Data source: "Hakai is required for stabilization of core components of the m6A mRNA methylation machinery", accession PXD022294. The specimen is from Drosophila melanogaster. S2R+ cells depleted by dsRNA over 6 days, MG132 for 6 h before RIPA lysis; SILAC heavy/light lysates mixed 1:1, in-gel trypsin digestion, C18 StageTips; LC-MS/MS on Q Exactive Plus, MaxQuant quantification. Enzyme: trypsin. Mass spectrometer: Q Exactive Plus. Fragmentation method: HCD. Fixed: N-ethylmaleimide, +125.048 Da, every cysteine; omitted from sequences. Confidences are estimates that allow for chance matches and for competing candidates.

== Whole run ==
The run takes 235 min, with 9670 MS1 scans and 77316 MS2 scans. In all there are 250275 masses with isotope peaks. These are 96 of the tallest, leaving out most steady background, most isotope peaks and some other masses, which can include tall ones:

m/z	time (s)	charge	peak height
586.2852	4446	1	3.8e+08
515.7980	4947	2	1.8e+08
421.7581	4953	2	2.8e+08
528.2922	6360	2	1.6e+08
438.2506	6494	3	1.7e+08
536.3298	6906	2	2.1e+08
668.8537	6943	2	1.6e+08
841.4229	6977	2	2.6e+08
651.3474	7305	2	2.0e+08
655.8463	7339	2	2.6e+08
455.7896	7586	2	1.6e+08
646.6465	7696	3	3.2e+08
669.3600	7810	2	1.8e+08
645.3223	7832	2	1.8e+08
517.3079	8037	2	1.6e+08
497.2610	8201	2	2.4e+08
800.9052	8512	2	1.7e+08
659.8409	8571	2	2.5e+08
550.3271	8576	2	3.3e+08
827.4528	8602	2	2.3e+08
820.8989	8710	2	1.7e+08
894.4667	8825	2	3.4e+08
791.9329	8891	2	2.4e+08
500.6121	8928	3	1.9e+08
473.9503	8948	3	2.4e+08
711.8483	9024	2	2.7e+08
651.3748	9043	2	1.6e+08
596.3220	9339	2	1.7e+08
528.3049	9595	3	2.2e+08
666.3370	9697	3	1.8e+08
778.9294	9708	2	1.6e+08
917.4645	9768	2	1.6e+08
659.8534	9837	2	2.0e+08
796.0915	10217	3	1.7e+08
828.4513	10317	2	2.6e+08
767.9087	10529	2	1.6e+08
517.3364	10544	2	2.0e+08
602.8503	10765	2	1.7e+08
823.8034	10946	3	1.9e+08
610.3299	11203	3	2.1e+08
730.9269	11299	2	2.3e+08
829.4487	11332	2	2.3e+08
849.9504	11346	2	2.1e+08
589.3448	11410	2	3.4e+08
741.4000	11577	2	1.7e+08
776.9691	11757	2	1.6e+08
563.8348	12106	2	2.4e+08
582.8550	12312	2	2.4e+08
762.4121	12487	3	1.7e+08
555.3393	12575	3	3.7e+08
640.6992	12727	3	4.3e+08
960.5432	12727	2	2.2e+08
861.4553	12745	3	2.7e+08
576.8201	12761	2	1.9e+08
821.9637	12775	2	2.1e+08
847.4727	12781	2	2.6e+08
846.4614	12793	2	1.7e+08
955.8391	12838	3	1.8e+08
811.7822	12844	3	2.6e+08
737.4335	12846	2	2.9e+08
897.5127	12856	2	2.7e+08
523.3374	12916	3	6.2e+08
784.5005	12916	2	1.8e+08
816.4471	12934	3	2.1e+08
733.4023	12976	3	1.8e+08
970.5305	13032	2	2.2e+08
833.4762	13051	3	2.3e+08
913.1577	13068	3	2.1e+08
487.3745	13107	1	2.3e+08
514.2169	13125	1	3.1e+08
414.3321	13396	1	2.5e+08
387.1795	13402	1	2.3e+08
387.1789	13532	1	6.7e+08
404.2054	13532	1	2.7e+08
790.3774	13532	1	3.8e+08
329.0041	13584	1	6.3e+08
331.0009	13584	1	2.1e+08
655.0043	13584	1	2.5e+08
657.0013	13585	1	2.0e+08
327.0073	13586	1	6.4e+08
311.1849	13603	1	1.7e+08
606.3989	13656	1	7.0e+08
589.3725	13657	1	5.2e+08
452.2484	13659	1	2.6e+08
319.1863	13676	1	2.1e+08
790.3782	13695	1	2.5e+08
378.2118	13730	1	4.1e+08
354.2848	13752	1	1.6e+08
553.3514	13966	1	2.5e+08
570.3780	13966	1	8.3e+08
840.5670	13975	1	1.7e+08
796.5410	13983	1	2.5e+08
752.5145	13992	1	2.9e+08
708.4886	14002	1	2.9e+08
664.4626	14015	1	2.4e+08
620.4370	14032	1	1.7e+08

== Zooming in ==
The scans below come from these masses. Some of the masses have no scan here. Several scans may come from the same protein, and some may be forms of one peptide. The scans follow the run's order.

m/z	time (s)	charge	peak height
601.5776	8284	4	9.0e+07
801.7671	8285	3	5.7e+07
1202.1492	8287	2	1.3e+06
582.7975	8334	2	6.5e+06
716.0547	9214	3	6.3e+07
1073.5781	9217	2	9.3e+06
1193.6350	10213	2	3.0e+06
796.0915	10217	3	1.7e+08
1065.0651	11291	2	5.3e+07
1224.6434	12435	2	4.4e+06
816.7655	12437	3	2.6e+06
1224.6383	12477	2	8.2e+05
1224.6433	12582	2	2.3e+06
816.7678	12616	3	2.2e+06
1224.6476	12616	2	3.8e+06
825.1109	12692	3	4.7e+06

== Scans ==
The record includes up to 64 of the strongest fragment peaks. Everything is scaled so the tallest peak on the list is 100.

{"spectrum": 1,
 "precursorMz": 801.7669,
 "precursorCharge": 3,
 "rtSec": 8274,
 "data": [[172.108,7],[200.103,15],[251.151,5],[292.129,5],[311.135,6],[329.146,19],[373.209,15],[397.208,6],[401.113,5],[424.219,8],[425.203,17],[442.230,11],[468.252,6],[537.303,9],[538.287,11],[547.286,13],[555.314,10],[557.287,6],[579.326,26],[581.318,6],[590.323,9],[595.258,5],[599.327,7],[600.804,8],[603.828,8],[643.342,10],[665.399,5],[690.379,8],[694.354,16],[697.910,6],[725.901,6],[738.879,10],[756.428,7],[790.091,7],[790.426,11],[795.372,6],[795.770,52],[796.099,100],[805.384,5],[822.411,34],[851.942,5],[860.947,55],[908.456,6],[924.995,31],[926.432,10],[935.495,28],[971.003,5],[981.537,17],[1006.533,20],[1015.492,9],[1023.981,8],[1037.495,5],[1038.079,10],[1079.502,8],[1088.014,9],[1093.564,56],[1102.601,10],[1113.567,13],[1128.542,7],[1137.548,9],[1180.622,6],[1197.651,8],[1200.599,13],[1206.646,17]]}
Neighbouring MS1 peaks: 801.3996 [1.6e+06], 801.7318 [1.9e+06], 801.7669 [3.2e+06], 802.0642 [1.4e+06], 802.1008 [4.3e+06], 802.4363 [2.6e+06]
Putative IDs: {"QAELLKPTSTQISAIQDFREK": "confident"}
Ion assignments: [(172.108, "a2+"), (200.103, "b2+"), (311.135, "b3-H2O+"), (329.146, "b3+"), (424.219, "b4-H2O+"), (425.203, "b4-NH3+"), (442.230, "b4+"), (468.252, "y7++"), (537.303, "b5-H2O+"), (538.287, "b5-NH3+"), (547.286, "y9++"), (555.314, "b5+"), (579.326, "y4+"), (590.323, "b11-H2O++"), (599.327, "b11++"), (603.828, "y10++"), (665.399, "b6-H2O+"), (690.379, "b13-H2O++"), (694.354, "y5+"), (725.901, "b14-H2O++"), (795.770, "precursor-H2O+++"), (796.099, "precursor-NH3+++"), (805.384, "y6-NH3+"), (822.411, "y6+"), (851.942, "y15-H2O++"), (860.947, "y15++"), (924.995, "y16++"), (935.495, "y7+"), (981.537, "y17++"), (1006.533, "y8+"), (1038.079, "y18++"), (1093.564, "y9+"), (1102.601, "y19++"), (1180.622, "b11-NH3+"), (1197.651, "b11+"), (1206.646, "y10+")]

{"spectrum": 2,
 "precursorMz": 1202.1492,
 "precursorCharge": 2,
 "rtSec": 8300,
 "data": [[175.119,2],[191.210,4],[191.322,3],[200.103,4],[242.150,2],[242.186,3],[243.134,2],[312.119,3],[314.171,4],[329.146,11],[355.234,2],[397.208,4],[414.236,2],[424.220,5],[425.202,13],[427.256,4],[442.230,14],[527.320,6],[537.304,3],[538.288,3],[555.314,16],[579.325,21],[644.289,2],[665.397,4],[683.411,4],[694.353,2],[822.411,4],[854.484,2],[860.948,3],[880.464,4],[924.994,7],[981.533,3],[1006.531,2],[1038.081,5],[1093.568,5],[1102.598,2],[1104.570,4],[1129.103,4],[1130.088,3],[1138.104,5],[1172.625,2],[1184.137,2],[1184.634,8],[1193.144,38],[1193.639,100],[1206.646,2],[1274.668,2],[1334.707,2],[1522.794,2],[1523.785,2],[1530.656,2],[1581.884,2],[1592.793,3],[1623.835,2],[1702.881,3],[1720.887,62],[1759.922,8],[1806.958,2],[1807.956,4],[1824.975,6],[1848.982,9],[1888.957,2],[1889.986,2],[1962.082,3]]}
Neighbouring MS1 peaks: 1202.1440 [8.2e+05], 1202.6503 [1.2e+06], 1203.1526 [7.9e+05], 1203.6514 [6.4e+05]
Same neutral mass as scan 1, at another charge and at about the same time. Shared peaks include scan 1's y8+, y9+, y10+, y15++, y16++, y17++, y18++ and y19++.
Putative IDs: {"QAELLKPTSTQISAIQDFREK": "confident"}
Ion assignments: [(200.103, "b2+"), (242.150, "int(QI)"), (242.186, "int(LK)"), (243.134, "int(EL)"), (312.119, "b3-NH3+"), (314.171, "int(AEL)"), (329.146, "b3+"), (414.236, "a4+"), (424.220, "b4-H2O+"), (425.202, "b4-NH3+"), (427.256, "int(AELL)"), (442.230, "b4+"), (527.320, "a5+"), (537.304, "b5-H2O+"), (538.288, "b5-NH3+"), (555.314, "b5+"), (579.325, "y4+"), (665.397, "b6-H2O+"), (683.411, "b6+"), (694.353, "y5+"), (822.411, "y6+"), (860.948, "y15++"), (924.994, "y16++"), (981.533, "y17++"), (1006.531, "y8+"), (1038.081, "y18++"), (1093.568, "y9+"), (1102.598, "y19++"), (1129.103, "b20++"), (1193.144, "precursor-H2O++"), (1193.639, "precursor-NH3++"), (1206.646, "y10+"), (1334.707, "y11+"), (1522.794, "y13+"), (1523.785, "y13+ 13C"), (1581.884, "b15+"), (1623.835, "y14+"), (1702.881, "y15-H2O+"), (1720.887, "y15+"), (1806.958, "b17-H2O+"), (1807.956, "b17-NH3+"), (1824.975, "b17+"), (1848.982, "y16+"), (1962.082, "y17+")]

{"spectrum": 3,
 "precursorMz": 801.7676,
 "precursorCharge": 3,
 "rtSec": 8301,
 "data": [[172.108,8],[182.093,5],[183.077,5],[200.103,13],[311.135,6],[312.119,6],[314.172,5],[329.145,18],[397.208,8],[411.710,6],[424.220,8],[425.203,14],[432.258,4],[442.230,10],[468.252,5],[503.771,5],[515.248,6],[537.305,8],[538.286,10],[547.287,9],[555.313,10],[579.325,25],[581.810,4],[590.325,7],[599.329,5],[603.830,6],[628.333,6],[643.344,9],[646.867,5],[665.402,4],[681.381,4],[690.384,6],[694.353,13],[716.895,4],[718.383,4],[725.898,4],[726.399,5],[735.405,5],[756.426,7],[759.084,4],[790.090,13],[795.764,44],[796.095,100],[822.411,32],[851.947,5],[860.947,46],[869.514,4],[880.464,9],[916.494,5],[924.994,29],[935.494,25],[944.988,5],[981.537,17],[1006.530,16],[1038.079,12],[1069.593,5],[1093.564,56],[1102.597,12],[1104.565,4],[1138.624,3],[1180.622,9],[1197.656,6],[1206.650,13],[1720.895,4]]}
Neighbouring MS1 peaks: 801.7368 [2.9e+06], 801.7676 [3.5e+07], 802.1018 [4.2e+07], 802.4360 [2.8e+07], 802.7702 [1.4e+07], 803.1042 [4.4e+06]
The same precursor as scan 1 and at about the same time. Recurring here: scan 1's y9++, y10+, y10++, y15++, y16++, y17++, y18++ and y19++.
Putative IDs: {"QAELLKPTSTQISAIQDFREK": "confident"}
Ion assignments: [(172.108, "a2+"), (182.093, "b2-H2O+"), (183.077, "b2-NH3+"), (200.103, "b2+"), (311.135, "b3-H2O+"), (312.119, "b3-NH3+"), (314.172, "int(AEL)"), (329.145, "b3+"), (411.710, "y6++"), (424.220, "b4-H2O+"), (425.203, "b4-NH3+"), (432.258, "y3+"), (442.230, "b4+"), (468.252, "y7++"), (503.771, "y8++"), (515.248, "int(PTSTQ)"), (537.305, "b5-H2O+"), (538.286, "b5-NH3+"), (547.287, "y9++"), (555.313, "b5+"), (579.325, "y4+"), (590.325, "b11-H2O++"), (599.329, "b11++"), (603.830, "y10++"), (628.333, "int(PTSTQI)"), (646.867, "b12-H2O++"), (665.402, "b6-H2O+"), (690.384, "b13-H2O++"), (694.353, "y5+"), (718.383, "y12++"), (725.898, "b14-H2O++"), (726.399, "b14-NH3++"), (735.405, "y19+++"), (759.084, "y20+++"), (795.764, "precursor-H2O+++"), (796.095, "precursor-NH3+++"), (822.411, "y6+"), (851.947, "y15-H2O++"), (860.947, "y15++"), (924.994, "y16++"), (935.494, "y7+"), (981.537, "y17++"), (1006.530, "y8+"), (1038.079, "y18++"), (1069.593, "b10+"), (1093.564, "y9+"), (1102.597, "y19++"), (1180.622, "b11-NH3+"), (1197.656, "b11+"), (1206.650, "y10+"), (1720.895, "y15+")]

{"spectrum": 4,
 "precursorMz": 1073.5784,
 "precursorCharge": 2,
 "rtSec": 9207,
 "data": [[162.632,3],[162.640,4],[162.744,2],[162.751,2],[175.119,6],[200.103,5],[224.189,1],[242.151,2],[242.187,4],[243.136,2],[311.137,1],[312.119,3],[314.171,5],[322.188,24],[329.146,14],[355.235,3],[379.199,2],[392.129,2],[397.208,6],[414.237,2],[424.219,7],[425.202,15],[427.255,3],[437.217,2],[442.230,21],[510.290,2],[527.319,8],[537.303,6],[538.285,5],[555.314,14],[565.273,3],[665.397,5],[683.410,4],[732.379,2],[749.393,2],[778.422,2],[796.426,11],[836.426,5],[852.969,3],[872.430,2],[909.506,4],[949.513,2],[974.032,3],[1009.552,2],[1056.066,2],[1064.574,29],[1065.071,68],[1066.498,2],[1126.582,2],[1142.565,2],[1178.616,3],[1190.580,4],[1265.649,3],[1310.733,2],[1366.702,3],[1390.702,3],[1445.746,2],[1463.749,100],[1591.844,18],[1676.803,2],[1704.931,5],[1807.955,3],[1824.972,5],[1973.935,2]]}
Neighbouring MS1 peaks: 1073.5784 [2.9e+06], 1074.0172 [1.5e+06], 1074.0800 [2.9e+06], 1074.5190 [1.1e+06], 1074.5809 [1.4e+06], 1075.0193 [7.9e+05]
Compared with scan 1, this peptide measures about 257.14 Da lighter. Shared peaks include scan 1's b2+, b3+, b4+ and b5+. Moved by the same mass: that scan's y4+ to 322.188 (y2+ here), y5+ to 437.217 (y3+ here), y6+ to 565.273 (y4+ here), y8+ to 749.393 (y6+ here), y9+ to 836.426 (y7+ here).
Putative IDs: {"QAELLKPTSTQISAIQDFR": "confident"}
Ion assignments: [(175.119, "y1+"), (200.103, "b2+"), (242.151, "int(QI)"), (242.187, "int(LK)"), (243.136, "int(EL)"), (311.137, "b3-H2O+"), (312.119, "b3-NH3+"), (314.171, "int(AEL)"), (322.188, "y2+"), (329.146, "b3+"), (414.237, "a4+"), (424.219, "b4-H2O+"), (425.202, "b4-NH3+"), (427.255, "int(AELL)"), (437.217, "y3+"), (442.230, "b4+"), (527.319, "a5+"), (537.303, "b5-H2O+"), (538.285, "b5-NH3+"), (555.314, "b5+"), (565.273, "y4+"), (665.397, "b6-H2O+"), (683.410, "b6+"), (732.379, "y13++"), (749.393, "y6+"), (796.426, "y14++"), (836.426, "y7+"), (852.969, "y15++"), (909.506, "y16++"), (949.513, "y8+"), (974.032, "y17++"), (1009.552, "y18++"), (1064.574, "precursor-H2O++"), (1065.071, "precursor-NH3++"), (1178.616, "y10+"), (1265.649, "y11+"), (1310.733, "b12+"), (1366.702, "y12+"), (1445.746, "y13-H2O+"), (1463.749, "y13+"), (1591.844, "y14+"), (1704.931, "y15+"), (1807.955, "b17-NH3+"), (1824.972, "b17+")]

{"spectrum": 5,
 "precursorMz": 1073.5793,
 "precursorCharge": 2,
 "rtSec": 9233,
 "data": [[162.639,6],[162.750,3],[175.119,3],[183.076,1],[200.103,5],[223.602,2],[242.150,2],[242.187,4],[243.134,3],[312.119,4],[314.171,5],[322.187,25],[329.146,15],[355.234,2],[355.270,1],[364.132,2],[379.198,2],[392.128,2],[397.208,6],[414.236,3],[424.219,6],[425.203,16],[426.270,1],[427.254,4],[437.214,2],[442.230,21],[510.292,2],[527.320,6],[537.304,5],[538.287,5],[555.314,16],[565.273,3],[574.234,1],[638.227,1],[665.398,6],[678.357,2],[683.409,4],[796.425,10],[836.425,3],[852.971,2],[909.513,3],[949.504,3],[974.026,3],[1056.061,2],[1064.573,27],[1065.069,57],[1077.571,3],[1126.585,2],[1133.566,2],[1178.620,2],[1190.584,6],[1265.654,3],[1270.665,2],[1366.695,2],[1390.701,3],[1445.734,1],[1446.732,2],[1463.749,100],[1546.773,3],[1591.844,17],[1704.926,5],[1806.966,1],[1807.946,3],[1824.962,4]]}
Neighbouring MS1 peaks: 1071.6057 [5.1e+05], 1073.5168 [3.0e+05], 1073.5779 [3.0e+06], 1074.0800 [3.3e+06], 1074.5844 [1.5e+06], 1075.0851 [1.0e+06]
Same precursor as scan 4 and at about the same time. Shared peaks include scan 4's y12+, y13+, y14+, y14++, y15+, y15++, y16++ and y17++.
Putative IDs: {"QAELLKPTSTQISAIQDFR": "confident"}
Ion assignments: [(175.119, "y1+"), (183.076, "b2-NH3+"), (200.103, "b2+"), (242.150, "int(QI)"), (242.187, "int(LK)"), (243.134, "int(EL)"), (312.119, "b3-NH3+"), (314.171, "int(AEL)"), (322.187, "y2+"), (329.146, "b3+"), (355.270, "int(LLK)"), (414.236, "a4+"), (424.219, "b4-H2O+"), (425.203, "b4-NH3+"), (427.254, "int(AELL)"), (437.214, "y3+"), (442.230, "b4+"), (527.320, "a5+"), (537.304, "b5-H2O+"), (538.287, "b5-NH3+"), (555.314, "b5+"), (565.273, "y4+"), (665.398, "b6-H2O+"), (678.357, "y5+"), (683.409, "b6+"), (796.425, "y14++"), (836.425, "y7+"), (852.971, "y15++"), (909.513, "y16++"), (949.504, "y8+"), (974.026, "y17++"), (1064.573, "precursor-H2O++"), (1065.069, "precursor-NH3++"), (1077.571, "y9+"), (1178.620, "y10+"), (1265.654, "y11+"), (1366.695, "y12+"), (1445.734, "y13-H2O+"), (1446.732, "y13-NH3+"), (1463.749, "y13+"), (1591.844, "y14+"), (1704.926, "y15+"), (1806.966, "b17-H2O+"), (1807.946, "b17-NH3+"), (1824.962, "b17+")]

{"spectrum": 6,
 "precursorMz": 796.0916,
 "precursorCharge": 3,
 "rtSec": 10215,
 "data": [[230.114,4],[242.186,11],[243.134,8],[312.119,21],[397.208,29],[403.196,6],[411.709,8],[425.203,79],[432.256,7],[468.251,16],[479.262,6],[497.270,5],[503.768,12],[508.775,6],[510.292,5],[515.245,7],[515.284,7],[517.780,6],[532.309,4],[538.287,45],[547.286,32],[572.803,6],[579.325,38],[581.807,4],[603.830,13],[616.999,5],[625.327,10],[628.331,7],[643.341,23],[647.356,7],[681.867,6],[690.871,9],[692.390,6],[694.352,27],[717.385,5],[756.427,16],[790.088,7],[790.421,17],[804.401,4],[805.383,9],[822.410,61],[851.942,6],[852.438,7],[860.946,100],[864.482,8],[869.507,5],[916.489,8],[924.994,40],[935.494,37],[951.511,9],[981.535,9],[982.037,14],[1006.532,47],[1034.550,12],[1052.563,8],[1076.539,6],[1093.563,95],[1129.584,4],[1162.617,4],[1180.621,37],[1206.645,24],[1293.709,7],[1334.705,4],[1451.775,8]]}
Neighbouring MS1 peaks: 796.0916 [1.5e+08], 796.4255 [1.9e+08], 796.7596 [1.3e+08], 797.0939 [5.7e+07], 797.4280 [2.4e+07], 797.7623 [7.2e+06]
Against scan 1, this peptide measures about 17.03 Da lighter. Shared peaks include that scan's y8+, y9+, y9++, y10+, y10++, y15++, y16++ and y17++. Moved by the same mass: scan 1's b3+ to 312.119, b4+ to 425.203, b5+ to 538.287, b11+ to 1180.621.
Putative IDs: {"[-17.0265]-QAELLKPTSTQISAIQDFREK": "confident"}
Ion assignments: [(230.114, "int(TQ)"), (242.186, "int(LK)"), (243.134, "int(EL)"), (312.119, "b3+"), (397.208, "a4+"), (403.196, "y6-NH3++"), (411.709, "y6++"), (425.203, "b4+"), (432.256, "y3+"), (468.251, "y7++"), (503.768, "y8++"), (510.292, "a5+"), (515.245, "int(PTSTQ)"), (517.780, "b10-H2O++"), (538.287, "b5+"), (547.286, "y9++"), (579.325, "y4+"), (581.807, "b11-H2O++"), (603.830, "y10++"), (628.331, "int(PTSTQI)"), (647.356, "b12++"), (681.867, "b13-H2O++"), (690.871, "b13++"), (692.390, "y18+++"), (694.352, "y5+"), (717.385, "b14-H2O++"), (790.088, "precursor-H2O+++"), (790.421, "precursor-NH3+++"), (804.401, "y6-H2O+"), (805.383, "y6-NH3+"), (822.410, "y6+"), (851.942, "y15-H2O++"), (852.438, "y15-NH3++"), (860.946, "y15++"), (864.482, "b8+"), (916.489, "y16-NH3++"), (924.994, "y16++"), (935.494, "y7+"), (951.511, "b9+"), (981.535, "y17++"), (982.037, "y17++ 13C"), (1006.532, "y8+"), (1034.550, "b10-H2O+"), (1052.563, "b10+"), (1076.539, "y9-NH3+"), (1093.563, "y9+"), (1162.617, "b11-H2O+"), (1180.621, "b11+"), (1206.645, "y10+"), (1293.709, "b12+"), (1334.705, "y11+"), (1451.775, "b14+")]

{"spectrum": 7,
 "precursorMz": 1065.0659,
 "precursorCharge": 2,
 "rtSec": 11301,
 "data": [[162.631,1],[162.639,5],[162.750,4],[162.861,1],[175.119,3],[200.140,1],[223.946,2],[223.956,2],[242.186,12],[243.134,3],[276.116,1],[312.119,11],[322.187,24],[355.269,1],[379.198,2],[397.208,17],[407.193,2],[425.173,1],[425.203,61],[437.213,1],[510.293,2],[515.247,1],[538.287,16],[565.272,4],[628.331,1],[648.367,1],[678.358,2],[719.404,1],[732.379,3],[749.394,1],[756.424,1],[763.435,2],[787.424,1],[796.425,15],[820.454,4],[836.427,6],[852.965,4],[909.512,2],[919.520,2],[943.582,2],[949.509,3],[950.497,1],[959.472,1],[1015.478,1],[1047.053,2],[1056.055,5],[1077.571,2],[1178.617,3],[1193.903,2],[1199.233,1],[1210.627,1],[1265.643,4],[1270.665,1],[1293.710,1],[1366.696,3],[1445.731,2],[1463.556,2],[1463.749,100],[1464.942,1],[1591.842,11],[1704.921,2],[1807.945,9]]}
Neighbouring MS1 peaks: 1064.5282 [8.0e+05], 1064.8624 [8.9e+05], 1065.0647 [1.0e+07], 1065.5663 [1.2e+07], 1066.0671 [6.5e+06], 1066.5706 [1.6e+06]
Against scan 4, the neutral mass is about 17.03 Da lighter. Shared peaks include that scan's y12+, y13+, y13++, y14+, y14++, y15+, y15++ and y16++. Shifted by that mass: scan 4's b3+ to 312.119, b4+ to 425.203, b5+ to 538.287, b12+ to 1293.710, b17+ to 1807.945.
Putative IDs: {"[-17.0265]-QAELLKPTSTQISAIQDFR": "confident"}
Ion assignments: [(175.119, "y1+"), (242.186, "int(LK)"), (243.134, "int(EL)"), (312.119, "b3+"), (322.187, "y2+"), (355.269, "int(LLK)"), (397.208, "a4+"), (407.193, "b4-H2O+"), (425.203, "b4+"), (437.213, "y3+"), (510.293, "a5+"), (515.247, "int(PTSTQ)"), (538.287, "b5+"), (565.272, "y4+"), (628.331, "int(PTSTQI)"), (648.367, "b6-H2O+"), (678.358, "y5+"), (732.379, "y13++"), (749.394, "y6+"), (763.435, "b7+"), (787.424, "y14-H2O++"), (796.425, "y14++"), (836.427, "y7+"), (852.965, "y15++"), (909.512, "y16++"), (949.509, "y8+"), (1056.055, "precursor-H2O++"), (1077.571, "y9+"), (1178.617, "y10+"), (1265.643, "y11+"), (1293.710, "b12+"), (1366.696, "y12+"), (1445.731, "y13-H2O+"), (1463.749, "y13+"), (1591.842, "y14+"), (1704.921, "y15+"), (1807.945, "b17+")]

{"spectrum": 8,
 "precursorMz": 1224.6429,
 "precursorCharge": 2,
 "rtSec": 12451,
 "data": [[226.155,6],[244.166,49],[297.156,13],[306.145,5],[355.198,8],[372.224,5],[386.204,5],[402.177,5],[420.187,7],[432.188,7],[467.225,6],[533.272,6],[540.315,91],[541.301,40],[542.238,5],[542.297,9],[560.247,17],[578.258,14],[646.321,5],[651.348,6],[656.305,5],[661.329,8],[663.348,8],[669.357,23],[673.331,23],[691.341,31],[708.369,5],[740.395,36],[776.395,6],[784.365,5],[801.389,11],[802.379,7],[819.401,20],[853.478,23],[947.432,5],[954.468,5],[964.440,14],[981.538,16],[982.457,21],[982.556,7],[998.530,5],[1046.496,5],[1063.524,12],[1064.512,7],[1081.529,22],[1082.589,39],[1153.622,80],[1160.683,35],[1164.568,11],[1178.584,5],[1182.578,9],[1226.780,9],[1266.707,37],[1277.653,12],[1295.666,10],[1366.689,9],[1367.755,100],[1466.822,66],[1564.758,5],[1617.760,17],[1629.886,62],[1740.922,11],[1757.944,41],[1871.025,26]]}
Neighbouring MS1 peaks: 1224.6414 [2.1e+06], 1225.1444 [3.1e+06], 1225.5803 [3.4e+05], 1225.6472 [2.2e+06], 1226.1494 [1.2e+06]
Putative IDs: {"SAFGSQLQYVTLATQIAQ[+0.9840]PAQPK": "fairly confident"}
Ion assignments: [(226.155, "y2-H2O+"), (244.166, "y2+"), (297.156, "int(PAQ)"), (306.145, "b3+"), (355.198, "y3-NH3+"), (372.224, "y3+"), (386.204, "int(GSQL)"), (420.187, "int(FGSQ)"), (432.188, "b5-H2O+"), (533.272, "int(QLQY)"), (540.315, "y5+"), (560.247, "b6-H2O+"), (578.258, "b6+"), (663.348, "a7+"), (669.357, "y6+"), (673.331, "b7-H2O+"), (691.341, "b7+"), (740.395, "y7+"), (801.389, "b8-H2O+"), (802.379, "b8-NH3+"), (819.401, "b8+"), (853.478, "y8+"), (954.468, "a9+"), (981.538, "y9+"), (982.457, "b9+"), (1063.524, "b10-H2O+"), (1064.512, "b10-NH3+"), (1081.529, "b10+"), (1082.589, "y10+"), (1153.622, "y11+"), (1164.568, "b11-H2O+"), (1182.578, "b11+"), (1266.707, "y12+"), (1277.653, "b12-H2O+"), (1295.666, "b12+"), (1366.689, "b13+"), (1367.755, "y13+"), (1466.822, "y14+"), (1629.886, "y15+"), (1740.922, "y16-NH3+"), (1757.944, "y16+"), (1871.025, "y17+")]

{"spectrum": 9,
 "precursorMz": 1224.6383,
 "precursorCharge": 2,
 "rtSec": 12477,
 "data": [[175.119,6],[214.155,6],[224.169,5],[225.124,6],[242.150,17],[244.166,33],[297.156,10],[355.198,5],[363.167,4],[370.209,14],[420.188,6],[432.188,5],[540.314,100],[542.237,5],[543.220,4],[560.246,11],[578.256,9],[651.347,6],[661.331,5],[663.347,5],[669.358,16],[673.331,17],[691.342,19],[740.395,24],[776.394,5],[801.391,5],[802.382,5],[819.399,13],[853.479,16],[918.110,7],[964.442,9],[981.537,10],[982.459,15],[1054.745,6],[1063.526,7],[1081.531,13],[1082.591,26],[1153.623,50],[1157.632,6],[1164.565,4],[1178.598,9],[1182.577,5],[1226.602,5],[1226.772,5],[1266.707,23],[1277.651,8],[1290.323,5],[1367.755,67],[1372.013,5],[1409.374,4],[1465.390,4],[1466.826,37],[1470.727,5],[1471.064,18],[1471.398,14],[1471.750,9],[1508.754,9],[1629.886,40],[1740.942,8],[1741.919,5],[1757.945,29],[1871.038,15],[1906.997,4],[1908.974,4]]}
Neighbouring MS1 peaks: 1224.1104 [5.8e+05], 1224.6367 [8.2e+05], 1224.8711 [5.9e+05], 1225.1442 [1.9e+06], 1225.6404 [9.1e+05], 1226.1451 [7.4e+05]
Same precursor as scan 8 and at about the same time. Shared peaks include that scan's y10+, y11+, y12+, y13+, y14+, y15+, y16+ and y17+.
Putative IDs: {"SAFGSQLQYVTLATQIAQ[+0.9840]PAQPK": "confident"}
Ion assignments: [(214.155, "int(QL-CO)"), (242.150, "int(QL)"), (244.166, "y2+"), (297.156, "int(PAQ)"), (355.198, "y3-NH3+"), (363.167, "b4+"), (370.209, "int(QLQ)"), (420.188, "int(FGSQ)"), (432.188, "b5-H2O+"), (540.314, "y5+"), (560.246, "b6-H2O+"), (578.256, "b6+"), (663.347, "a7+"), (669.358, "y6+"), (673.331, "b7-H2O+"), (691.342, "b7+"), (740.395, "y7+"), (801.391, "b8-H2O+"), (802.382, "b8-NH3+"), (819.399, "b8+"), (853.479, "y8+"), (981.537, "y9+"), (982.459, "b9+"), (1063.526, "b10-H2O+"), (1081.531, "b10+"), (1082.591, "y10+"), (1153.623, "y11+"), (1164.565, "b11-H2O+"), (1182.577, "b11+"), (1266.707, "y12+"), (1277.651, "b12-H2O+"), (1367.755, "y13+"), (1466.826, "y14+"), (1629.886, "y15+"), (1757.945, "y16+"), (1871.038, "y17+"), (1908.974, "b18+")]

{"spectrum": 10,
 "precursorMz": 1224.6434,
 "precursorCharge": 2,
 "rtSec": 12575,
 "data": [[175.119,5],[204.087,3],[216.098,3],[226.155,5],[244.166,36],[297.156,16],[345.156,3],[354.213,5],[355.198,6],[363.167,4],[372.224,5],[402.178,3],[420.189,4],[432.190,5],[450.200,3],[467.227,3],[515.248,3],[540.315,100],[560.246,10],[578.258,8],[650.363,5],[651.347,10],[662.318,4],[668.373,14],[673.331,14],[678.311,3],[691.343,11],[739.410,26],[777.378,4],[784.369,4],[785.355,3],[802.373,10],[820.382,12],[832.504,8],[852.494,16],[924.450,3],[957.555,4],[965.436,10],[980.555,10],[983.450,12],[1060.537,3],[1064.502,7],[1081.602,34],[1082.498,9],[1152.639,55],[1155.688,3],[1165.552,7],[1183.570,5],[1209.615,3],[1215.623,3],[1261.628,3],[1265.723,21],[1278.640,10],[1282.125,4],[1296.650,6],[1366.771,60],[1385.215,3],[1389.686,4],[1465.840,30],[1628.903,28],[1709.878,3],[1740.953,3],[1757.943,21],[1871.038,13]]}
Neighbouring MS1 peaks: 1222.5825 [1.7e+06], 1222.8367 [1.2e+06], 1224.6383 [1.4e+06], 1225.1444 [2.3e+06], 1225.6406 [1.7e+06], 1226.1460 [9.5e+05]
Same precursor as scan 8, but 2 min later. A modification may sit on another residue here, which would move the fragments between the two sites. Recurring here: scan 8's b6+, b7+, y2+, y3+, y5+, y16+ and y17+.
Putative IDs: {"SAFGSQLQ[+0.9840]YVTLATQIAQPAQPK": "confident"}
Ion assignments: [(216.098, "int(SQ)"), (226.155, "y2-H2O+"), (244.166, "y2+"), (297.156, "int(AQP)"), (345.156, "b4-H2O+"), (354.213, "y3-H2O+"), (355.198, "y3-NH3+"), (363.167, "b4+"), (372.224, "y3+"), (420.189, "int(FGSQ)"), (432.190, "b5-H2O+"), (450.200, "b5+"), (540.315, "y5+"), (560.246, "b6-H2O+"), (578.258, "b6+"), (651.347, "y6-NH3+"), (668.373, "y6+"), (673.331, "b7-H2O+"), (691.343, "b7+"), (739.410, "y7+"), (802.373, "b8-H2O+"), (820.382, "b8+"), (852.494, "y8+"), (965.436, "b9-H2O+"), (980.555, "y9+"), (983.450, "b9+"), (1064.502, "b10-H2O+"), (1081.602, "y10+"), (1152.639, "y11+"), (1165.552, "b11-H2O+"), (1183.570, "b11+"), (1265.723, "y12+"), (1278.640, "b12-H2O+"), (1296.650, "b12+"), (1366.771, "y13+"), (1465.840, "y14+"), (1628.903, "y15+"), (1709.878, "b16+"), (1757.943, "y16+"), (1871.038, "y17+")]

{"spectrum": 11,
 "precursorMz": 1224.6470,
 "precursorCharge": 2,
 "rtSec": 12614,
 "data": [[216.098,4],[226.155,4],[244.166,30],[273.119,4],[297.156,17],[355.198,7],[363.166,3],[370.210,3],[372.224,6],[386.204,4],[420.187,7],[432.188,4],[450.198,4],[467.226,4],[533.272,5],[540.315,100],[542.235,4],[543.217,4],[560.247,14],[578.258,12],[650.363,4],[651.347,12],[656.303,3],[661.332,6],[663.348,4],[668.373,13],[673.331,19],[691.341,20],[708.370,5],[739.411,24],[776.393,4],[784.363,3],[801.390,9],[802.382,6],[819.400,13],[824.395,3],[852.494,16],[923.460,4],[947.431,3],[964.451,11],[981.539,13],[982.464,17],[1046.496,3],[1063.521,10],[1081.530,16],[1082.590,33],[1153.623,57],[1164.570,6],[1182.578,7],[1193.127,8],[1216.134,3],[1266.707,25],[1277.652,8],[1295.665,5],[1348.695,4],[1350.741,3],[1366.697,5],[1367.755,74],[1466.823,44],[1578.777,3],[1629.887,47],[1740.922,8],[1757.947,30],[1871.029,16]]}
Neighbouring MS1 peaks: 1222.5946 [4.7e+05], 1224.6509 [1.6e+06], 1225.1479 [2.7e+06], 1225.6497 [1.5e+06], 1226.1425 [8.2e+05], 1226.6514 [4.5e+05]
The same precursor as scan 10. A modification may sit on another residue here, which would move the fragments between the two sites. Shared peaks include scan 10's y2+, y3+, y5+, y6+, y7+, y8+, y16+ and y17+.
Putative IDs: {"SAFGSQLQYVTLATQ[+0.9840]IAQPAQPK": "confident"}
Ion assignments: [(216.098, "int(SQ)"), (226.155, "y2-H2O+"), (244.166, "y2+"), (273.119, "int(GSQ)"), (297.156, "int(AQP)"), (355.198, "y3-NH3+"), (363.166, "b4+"), (370.210, "int(QLQ)"), (372.224, "y3+"), (386.204, "int(GSQL)"), (420.187, "int(FGSQ)"), (432.188, "b5-H2O+"), (450.198, "b5+"), (533.272, "int(QLQY)"), (540.315, "y5+"), (560.247, "b6-H2O+"), (578.258, "b6+"), (651.347, "y6-NH3+"), (663.348, "a7+"), (668.373, "y6+"), (673.331, "b7-H2O+"), (691.341, "b7+"), (739.411, "y7+"), (801.390, "b8-H2O+"), (802.382, "b8-NH3+"), (819.400, "b8+"), (852.494, "y8+"), (964.451, "b9-H2O+"), (981.539, "y9+"), (982.464, "b9+"), (1063.521, "b10-H2O+"), (1081.530, "b10+"), (1082.590, "y10+"), (1153.623, "y11+"), (1164.570, "b11-H2O+"), (1182.578, "b11+"), (1216.134, "precursor-NH3++"), (1266.707, "y12+"), (1277.652, "b12-H2O+"), (1295.665, "b12+"), (1348.695, "b13-H2O+"), (1366.697, "b13+"), (1367.755, "y13+"), (1466.823, "y14+"), (1578.777, "b15-H2O+"), (1629.887, "y15+"), (1740.922, "y16-NH3+"), (1757.947, "y16+"), (1871.029, "y17+")]

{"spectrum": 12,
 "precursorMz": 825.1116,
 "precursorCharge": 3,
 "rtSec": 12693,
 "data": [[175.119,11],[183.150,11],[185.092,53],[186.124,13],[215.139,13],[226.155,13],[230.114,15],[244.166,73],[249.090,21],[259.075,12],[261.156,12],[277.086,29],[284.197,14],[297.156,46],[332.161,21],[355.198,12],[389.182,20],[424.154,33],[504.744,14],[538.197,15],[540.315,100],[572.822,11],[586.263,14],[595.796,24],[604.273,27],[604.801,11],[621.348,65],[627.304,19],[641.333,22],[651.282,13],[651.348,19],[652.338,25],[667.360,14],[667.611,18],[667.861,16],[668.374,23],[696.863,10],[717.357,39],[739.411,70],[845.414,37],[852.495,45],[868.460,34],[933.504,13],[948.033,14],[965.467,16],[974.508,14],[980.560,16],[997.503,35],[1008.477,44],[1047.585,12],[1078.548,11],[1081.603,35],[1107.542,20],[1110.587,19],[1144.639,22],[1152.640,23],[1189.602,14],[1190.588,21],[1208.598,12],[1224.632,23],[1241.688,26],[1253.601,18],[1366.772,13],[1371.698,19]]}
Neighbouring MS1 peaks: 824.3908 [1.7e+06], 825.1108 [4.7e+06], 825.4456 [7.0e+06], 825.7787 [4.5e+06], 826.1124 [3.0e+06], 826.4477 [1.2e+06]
Relative to scan 11, this peptide measures about 25.03 Da heavier. The peaks in common include that scan's y2+, y5+, y6+, y7+ and y8+.
Putative IDs: {"[+26.0157]-SAFGSQLQYVTLATQIAQPAQPK": "leaning"}
Ion assignments: [(185.092, "b2+"), (215.139, "int(TL)"), (226.155, "y2-H2O+"), (230.114, "int(TQ)"), (244.166, "y2+"), (297.156, "int(AQP)"), (332.161, "b3+"), (355.198, "y3-NH3+"), (389.182, "b4+"), (540.315, "y5+"), (586.263, "b6-H2O+"), (604.273, "b6+"), (651.348, "y6-NH3+"), (668.374, "y6+"), (717.357, "b7+"), (739.411, "y7+"), (845.414, "b8+"), (852.495, "y8+"), (980.560, "y9+"), (1008.477, "b9+"), (1081.603, "y10+"), (1107.542, "b10+"), (1152.640, "y11+"), (1190.588, "b11-H2O+"), (1208.598, "b11+"), (1366.772, "y13+")]

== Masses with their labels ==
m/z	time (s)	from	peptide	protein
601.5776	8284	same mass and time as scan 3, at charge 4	QAELLKPTSTQISAIQDFREK	capt
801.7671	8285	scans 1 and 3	QAELLKPTSTQISAIQDFREK	capt
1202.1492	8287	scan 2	QAELLKPTSTQISAIQDFREK	capt
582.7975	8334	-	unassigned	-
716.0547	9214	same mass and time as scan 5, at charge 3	QAELLKPTSTQISAIQDFR	capt
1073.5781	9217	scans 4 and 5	QAELLKPTSTQISAIQDFR	capt
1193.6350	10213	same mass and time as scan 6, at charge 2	[-17.0265]-QAELLKPTSTQISAIQDFREK	capt
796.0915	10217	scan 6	[-17.0265]-QAELLKPTSTQISAIQDFREK	capt
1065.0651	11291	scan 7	[-17.0265]-QAELLKPTSTQISAIQDFR	capt
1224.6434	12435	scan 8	SAFGSQLQYVTLATQIAQ[+0.9840]PAQPK	capt
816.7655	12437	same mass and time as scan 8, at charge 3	SAFGSQLQYVTLATQIAQ[+0.9840]PAQPK	capt
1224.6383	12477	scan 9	SAFGSQLQYVTLATQIAQ[+0.9840]PAQPK	capt
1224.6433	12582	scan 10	SAFGSQLQ[+0.9840]YVTLATQIAQPAQPK	capt
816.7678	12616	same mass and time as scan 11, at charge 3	SAFGSQLQYVTLATQ[+0.9840]IAQPAQPK	capt
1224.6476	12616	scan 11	SAFGSQLQYVTLATQ[+0.9840]IAQPAQPK	capt
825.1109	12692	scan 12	[+26.0157]-SAFGSQLQYVTLATQIAQPAQPK (uncertain)	capt, if the peptide is right

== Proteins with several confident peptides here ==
- Scans 1, 2, 3, 4, 5, 6, 7, 8, 9, 10 and 11: 3 peptides of Adenylyl cyclase-associated protein (capt, Q9VPX6). These scans cover residues 396-439 of its 783 residues. Scan 12 may belong here too.